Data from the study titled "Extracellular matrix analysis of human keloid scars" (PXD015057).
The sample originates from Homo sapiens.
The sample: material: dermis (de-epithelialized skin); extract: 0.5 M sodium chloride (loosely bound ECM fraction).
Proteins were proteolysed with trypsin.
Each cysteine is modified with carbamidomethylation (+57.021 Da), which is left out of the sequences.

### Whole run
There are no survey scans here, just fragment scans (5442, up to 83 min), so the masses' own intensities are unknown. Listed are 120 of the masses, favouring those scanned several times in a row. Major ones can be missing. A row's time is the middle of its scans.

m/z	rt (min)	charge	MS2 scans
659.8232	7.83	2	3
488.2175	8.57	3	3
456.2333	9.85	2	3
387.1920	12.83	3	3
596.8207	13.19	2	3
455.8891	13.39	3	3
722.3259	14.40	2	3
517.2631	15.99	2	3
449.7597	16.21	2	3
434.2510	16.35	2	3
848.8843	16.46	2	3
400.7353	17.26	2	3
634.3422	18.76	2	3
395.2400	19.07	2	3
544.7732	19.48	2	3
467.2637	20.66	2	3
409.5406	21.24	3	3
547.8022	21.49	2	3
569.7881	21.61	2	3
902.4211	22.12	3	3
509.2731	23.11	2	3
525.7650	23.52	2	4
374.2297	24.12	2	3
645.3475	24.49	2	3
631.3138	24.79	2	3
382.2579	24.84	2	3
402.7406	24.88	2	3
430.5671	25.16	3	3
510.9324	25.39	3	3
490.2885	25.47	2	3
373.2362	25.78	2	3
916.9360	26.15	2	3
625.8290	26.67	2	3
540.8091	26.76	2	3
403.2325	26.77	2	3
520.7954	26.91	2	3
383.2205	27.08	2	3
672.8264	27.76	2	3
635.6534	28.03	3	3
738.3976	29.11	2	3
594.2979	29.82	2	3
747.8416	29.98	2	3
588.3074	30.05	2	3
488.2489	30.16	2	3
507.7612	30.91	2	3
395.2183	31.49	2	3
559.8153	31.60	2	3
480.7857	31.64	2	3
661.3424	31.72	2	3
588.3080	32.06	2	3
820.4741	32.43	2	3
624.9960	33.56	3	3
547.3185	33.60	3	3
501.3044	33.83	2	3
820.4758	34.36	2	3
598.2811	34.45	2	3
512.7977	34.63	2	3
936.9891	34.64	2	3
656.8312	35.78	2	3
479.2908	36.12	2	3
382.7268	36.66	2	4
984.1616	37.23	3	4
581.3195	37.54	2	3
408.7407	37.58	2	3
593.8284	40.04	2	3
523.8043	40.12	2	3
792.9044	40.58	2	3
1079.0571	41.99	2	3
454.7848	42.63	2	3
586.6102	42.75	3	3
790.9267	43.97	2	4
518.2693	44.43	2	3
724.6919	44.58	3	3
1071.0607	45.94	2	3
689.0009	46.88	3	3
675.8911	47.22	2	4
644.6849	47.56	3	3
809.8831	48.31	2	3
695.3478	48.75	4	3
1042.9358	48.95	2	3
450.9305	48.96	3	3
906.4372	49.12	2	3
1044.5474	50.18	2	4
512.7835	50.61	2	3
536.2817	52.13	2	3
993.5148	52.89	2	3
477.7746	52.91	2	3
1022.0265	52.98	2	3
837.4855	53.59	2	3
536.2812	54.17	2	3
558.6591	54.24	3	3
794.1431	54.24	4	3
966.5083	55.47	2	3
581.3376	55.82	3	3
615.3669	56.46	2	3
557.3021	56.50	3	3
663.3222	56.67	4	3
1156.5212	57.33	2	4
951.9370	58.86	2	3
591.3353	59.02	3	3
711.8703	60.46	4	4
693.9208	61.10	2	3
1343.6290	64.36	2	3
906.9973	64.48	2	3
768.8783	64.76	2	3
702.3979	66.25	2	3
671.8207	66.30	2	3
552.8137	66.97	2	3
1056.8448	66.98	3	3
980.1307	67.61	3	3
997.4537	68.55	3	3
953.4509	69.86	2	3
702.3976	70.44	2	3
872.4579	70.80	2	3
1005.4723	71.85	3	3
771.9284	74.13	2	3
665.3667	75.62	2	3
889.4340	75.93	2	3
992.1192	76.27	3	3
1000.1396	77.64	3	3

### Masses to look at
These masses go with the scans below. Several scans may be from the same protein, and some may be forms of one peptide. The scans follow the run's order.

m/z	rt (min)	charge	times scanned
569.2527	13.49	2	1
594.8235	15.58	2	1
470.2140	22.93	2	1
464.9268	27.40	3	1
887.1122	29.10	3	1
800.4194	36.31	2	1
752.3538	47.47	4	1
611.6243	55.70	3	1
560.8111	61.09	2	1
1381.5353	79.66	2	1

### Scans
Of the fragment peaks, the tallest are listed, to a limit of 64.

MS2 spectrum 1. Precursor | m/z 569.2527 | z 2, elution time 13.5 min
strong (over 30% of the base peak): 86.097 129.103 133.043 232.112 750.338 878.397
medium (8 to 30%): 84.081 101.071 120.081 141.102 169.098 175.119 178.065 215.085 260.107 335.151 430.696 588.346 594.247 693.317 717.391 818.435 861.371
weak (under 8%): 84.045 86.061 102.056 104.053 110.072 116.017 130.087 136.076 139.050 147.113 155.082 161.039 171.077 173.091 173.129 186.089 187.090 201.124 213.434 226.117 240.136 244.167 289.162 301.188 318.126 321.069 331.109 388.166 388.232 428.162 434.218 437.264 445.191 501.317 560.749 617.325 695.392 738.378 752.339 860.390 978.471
Best match: CVQGVCVCR (99%)
Protein: Tenascin-X (TNXB, P22105)
Interpreted peaks: 175.119 y1+, 335.151 y2+, 434.218 y3+, 594.247 y4+, 693.317 y5+, 750.338 y6+, 878.397 y7+, 260.107 b2+, 388.166 b3+, 445.191 b4+, 318.126 y2-NH3+, 861.371 y7-NH3+, 428.162 b4-NH3+, 133.043 a1+, 232.112 a2+, 186.089 QG internal, 84.045 imm Q-NH3, 101.071 imm Q
Probably mixed in: CCTESLVNR, 2+, precursor 569.75. Ions: 289.162 y2+, 321.069 b2+, 388.232 y3+, 501.317 y4+, 588.346 y5+, 717.391 y6+, 818.435 y7+, 978.471 y8+

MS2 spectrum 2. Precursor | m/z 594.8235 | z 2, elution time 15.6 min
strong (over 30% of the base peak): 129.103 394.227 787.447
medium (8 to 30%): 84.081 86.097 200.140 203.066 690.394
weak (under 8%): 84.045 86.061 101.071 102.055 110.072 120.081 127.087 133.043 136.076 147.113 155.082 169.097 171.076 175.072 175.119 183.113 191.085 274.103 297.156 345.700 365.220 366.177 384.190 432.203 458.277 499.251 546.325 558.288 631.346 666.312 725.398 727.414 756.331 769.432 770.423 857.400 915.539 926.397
Best match: SDAKPPAVFTR (99%)
Protein: Chymase (CMA1, P23946)
Interpreted peaks: 175.119 y1+, 690.394 y6+, 345.700 y6++, 787.447 y7+, 394.227 y7++, 915.539 y8+, 458.277 y8++, 203.066 b2+, 274.103 b3+, 499.251 b5+, 769.432 y7-H2O+, 770.423 y7-NH3+, 384.190 b4-H2O+, 175.072 a2+, 169.097 PA internal, 200.140 AK internal, 365.220 PPAV internal, 84.081 imm K-NH3, 120.081 imm F

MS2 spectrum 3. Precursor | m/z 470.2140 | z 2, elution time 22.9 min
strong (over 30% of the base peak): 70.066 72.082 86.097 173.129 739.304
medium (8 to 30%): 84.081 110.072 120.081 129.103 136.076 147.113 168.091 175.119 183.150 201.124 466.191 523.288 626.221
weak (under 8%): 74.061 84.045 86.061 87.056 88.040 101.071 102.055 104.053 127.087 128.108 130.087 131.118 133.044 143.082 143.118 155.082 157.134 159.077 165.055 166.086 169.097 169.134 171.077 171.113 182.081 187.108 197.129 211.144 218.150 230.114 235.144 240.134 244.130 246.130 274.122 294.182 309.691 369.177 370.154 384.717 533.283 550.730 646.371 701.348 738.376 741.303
Best match: SILCCMR (95%)
Protein: Adenosine deaminase (ADA, P00813)
Interpreted peaks: 175.119 y1+, 466.191 y3+, 626.221 y4+, 739.304 y5+, 370.154 y5++, 201.124 b2+, 173.129 a2+, 274.122 LC internal, 86.097 imm L/I, 104.053 imm M, 133.044 imm C(cam)

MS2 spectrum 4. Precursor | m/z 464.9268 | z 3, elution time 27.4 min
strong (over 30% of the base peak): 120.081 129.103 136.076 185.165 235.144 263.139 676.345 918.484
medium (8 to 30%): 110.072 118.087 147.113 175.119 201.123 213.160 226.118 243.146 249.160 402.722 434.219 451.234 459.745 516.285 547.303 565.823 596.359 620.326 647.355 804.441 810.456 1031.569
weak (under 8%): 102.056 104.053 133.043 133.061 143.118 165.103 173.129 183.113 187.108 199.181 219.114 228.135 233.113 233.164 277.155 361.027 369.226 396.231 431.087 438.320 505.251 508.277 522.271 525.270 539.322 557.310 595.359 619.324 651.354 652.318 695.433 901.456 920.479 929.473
Best match: VYVINKEICVR (99%)
Protein: Microfibrillar-associated protein 2 (MFAP2, P55001)
Interpreted peaks: 175.119 y1+, 434.219 y3+, 547.303 y4+, 676.345 y5+, 804.441 y6+, 402.722 y6++, 918.484 y7+, 459.745 y7++, 1031.569 y8+, 516.285 y8++, 565.823 y9++, 647.355 y10++, 263.139 b2+, 901.456 y7-NH3+, 451.234 y7-NH3++, 557.310 y9-NH3++, 235.144 a2+, 185.165 VI-CO internal, 213.160 VI internal, 228.135 IN internal, 243.146 NK internal, 102.056 imm E, 133.043 imm C(cam), 136.076 imm Y

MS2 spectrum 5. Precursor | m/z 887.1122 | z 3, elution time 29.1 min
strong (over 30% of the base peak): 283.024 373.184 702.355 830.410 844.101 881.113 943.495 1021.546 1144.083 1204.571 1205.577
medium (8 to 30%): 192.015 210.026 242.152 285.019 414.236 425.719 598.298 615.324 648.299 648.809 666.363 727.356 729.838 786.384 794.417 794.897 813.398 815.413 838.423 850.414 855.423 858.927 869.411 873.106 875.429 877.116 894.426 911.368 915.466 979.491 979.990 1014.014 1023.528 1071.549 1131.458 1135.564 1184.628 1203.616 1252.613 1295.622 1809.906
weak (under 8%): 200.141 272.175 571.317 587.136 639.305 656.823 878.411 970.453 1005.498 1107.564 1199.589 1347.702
Best match: ESRPHSRPYMAYLQIQSPAGQSR (99%)
Protein: Cathepsin G (CTSG, P08311)
Interpreted peaks: 615.324 y6+, 702.355 y7+, 830.410 y8+, 943.495 y9+, 1071.549 y10+, 1184.628 y11+, 1347.702 y12+, 1809.906 y16+, 1144.083 y20++, 844.101 y22+++, 373.184 b3+, 850.414 b7+, 425.719 b7++, 656.823 b11++, 794.897 b13++, 858.927 b14++, 915.466 b15++, 979.491 b16++, 1135.564 b20++, 1199.589 b21++, 598.298 y6-NH3+, 813.398 y8-NH3+, 648.299 b11-NH3++, 729.838 b12-NH3++, 786.384 b13-NH3++, 1014.014 b17-H2O++, 881.113 parent-H2O+++, 242.152 LQ internal, 979.990 b16++ M+1

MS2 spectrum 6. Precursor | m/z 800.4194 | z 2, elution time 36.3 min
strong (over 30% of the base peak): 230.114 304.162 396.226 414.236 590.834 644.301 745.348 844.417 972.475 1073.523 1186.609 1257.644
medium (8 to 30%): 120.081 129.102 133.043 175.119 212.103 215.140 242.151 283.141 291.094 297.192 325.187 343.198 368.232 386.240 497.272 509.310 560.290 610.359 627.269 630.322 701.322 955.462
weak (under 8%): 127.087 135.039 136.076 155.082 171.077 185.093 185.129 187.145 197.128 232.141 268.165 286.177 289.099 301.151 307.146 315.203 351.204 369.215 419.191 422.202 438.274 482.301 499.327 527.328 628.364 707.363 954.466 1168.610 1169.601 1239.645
Best match: GATLALTQVTPQDER (99%)
Protein: Cell surface glycoprotein MUC18 (MCAM, P43121)
Interpreted peaks: 175.119 y1+, 304.162 y2+, 419.191 y3+, 644.301 y5+, 745.348 y6+, 844.417 y7+, 972.475 y8+, 1073.523 y9+, 1186.609 y10+, 1257.644 y11+, 230.114 b3+, 343.198 b4+, 414.236 b5+, 628.364 b7+, 627.269 y5-NH3+, 954.466 y8-H2O+, 1239.645 y11-H2O+, 212.103 b3-H2O+, 325.187 b4-H2O+, 396.226 b5-H2O+, 509.310 b6-H2O+, 610.359 b7-H2O+, 315.203 a4+, 386.240 a5+, 185.129 LA internal, 187.145 TL-CO internal, 197.128 TL-H2O internal, 215.140 TL internal, 268.165 ATL-H2O internal, 286.177 ATL internal

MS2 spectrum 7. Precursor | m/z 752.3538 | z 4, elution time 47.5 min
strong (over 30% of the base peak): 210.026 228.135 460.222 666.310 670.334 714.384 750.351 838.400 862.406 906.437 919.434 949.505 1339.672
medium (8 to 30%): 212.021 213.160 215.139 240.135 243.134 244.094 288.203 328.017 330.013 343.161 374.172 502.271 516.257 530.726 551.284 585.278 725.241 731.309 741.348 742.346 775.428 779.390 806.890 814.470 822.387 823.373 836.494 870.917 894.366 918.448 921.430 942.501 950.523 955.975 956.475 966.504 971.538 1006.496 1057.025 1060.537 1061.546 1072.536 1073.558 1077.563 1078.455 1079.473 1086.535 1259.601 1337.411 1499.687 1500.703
Best match: VQDLDCYTTVAQLCPFEKPATHCPR (99%)
Protein: Cysteine-rich secretory protein LCCL domain-containing 2 (CRISPLD2, Q9H0B8)
Interpreted peaks: 741.348 y6+, 838.400 y7+, 966.504 y8+, 1339.672 y11+, 670.334 y11++, 1499.687 y12+, 750.351 y12++, 806.890 y13++, 870.917 y14++, 906.437 y15++, 955.975 y16++, 1006.496 y17++, 1057.025 y18++, 228.135 b2+, 343.161 b3+, 731.309 b6+, 894.366 b7+, 862.406 y14-NH3++, 1078.455 b9-H2O+, 244.094 QD internal, 374.172 PFE internal, 502.271 PFEK internal, 956.475 y16++ M+1

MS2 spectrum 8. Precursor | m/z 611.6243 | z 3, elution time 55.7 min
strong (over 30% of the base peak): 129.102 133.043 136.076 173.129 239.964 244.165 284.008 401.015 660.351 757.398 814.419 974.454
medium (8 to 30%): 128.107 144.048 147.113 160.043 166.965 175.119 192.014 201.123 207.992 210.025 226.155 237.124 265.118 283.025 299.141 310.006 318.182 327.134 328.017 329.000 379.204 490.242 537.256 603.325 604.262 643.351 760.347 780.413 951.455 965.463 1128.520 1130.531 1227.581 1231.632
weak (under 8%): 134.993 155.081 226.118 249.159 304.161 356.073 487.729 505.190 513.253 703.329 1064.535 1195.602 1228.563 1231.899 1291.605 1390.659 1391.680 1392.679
Best match: LACCVVGVCGPGLWER (99%)
Protein: Extracellular superoxide dismutase [Cu-Zn] (SOD3, P08294)
Interpreted peaks: 175.119 y1+, 304.161 y2+, 490.242 y3+, 603.325 y4+, 660.351 y5+, 757.398 y6+, 379.204 y6++, 814.419 y7+, 974.454 y8+, 487.729 y8++, 537.256 y9++, 1130.531 y10+, 505.190 b4+, 604.262 b5+, 703.329 b6+, 760.347 b7+, 133.043 imm C(cam)

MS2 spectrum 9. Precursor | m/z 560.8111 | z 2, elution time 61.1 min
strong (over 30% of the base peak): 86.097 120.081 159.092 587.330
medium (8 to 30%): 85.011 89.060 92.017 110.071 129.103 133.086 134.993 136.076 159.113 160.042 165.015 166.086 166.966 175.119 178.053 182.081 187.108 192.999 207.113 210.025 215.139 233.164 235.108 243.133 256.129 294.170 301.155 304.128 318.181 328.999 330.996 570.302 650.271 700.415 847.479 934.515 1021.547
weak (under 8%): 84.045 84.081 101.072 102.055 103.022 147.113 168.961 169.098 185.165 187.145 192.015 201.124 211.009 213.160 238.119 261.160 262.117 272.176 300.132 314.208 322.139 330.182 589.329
Best match: VSSFLP(ox)WIR (40%) / VSSFLPW(ox)IR (35%)
Too few site-determining ions to place the modification firmly.
Protein: Cathepsin G (CTSG, P08311), if the peptide is right
Interpreted peaks (best match): 175.119 y1+, 587.330 y4+, 294.170 y4++, 700.415 y5+, 847.479 y6+, 934.515 y7+, 1021.547 y8+, 187.108 b2+, 570.302 y4-NH3+, 169.098 b2-H2O+, 256.129 b3-H2O+, 159.113 a2+, 207.113 SF-CO internal, 233.164 FL-CO internal, 235.108 SF internal, 261.160 FL internal, 300.132 P(ox)W internal, 304.128 SSF-H2O internal, 322.139 SSF internal, 86.097 imm L/I, 120.081 imm F, 159.092 imm W

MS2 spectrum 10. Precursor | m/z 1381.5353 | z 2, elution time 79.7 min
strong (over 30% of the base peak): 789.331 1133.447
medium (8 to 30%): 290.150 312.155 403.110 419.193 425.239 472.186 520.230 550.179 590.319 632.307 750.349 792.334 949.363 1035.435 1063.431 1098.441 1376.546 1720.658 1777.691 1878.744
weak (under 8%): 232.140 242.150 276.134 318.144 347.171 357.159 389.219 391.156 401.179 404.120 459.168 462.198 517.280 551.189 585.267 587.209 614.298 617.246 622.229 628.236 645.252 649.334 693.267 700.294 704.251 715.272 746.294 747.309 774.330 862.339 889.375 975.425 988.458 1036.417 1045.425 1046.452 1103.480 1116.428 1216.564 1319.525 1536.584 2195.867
Best match: CVCFPGYTGPSCGWPSCPGDCQGR (99%)
Protein: Tenascin-X (TNXB, P22105)
Interpreted peaks: 232.140 y2+, 520.230 y4+, 789.331 y7+, 949.363 y8+, 1133.447 y10+, 1319.525 y11+, 1376.546 y12+, 1536.584 y13+, 1720.658 y15+, 1777.691 y16+, 1878.744 y17+, 2195.867 y20+, 1098.441 y20++, 617.246 y5-H2O+, 1116.428 y10-NH3+, 318.144 PGY internal, 419.193 PGYT internal

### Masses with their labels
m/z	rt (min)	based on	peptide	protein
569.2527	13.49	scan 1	CVQGVCVCR	TNXB
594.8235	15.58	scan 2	SDAKPPAVFTR	CMA1
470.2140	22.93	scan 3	SILCCMR	ADA
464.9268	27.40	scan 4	VYVINKEICVR	MFAP2
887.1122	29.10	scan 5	ESRPHSRPYMAYLQIQSPAGQSR	CTSG
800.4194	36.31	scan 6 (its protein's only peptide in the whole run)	GATLALTQVTPQDER	MCAM (rests on one peptide)
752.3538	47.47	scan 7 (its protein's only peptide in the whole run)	VQDLDCYTTVAQLCPFEKPATHCPR	CRISPLD2 (rests on one peptide)
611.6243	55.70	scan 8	LACCVVGVCGPGLWER	SOD3
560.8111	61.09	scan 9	VSSFLP(ox)WIR (only a guess)	CTSG, if the peptide is right
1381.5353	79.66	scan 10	CVCFPGYTGPSCGWPSCPGDCQGR	TNXB

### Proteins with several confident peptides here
- Scans 1 and 10: 2 peptides of Tenascin-X (TNXB, P22105). These scans cover residues 202-225 and 228-236 of its 4244 residues.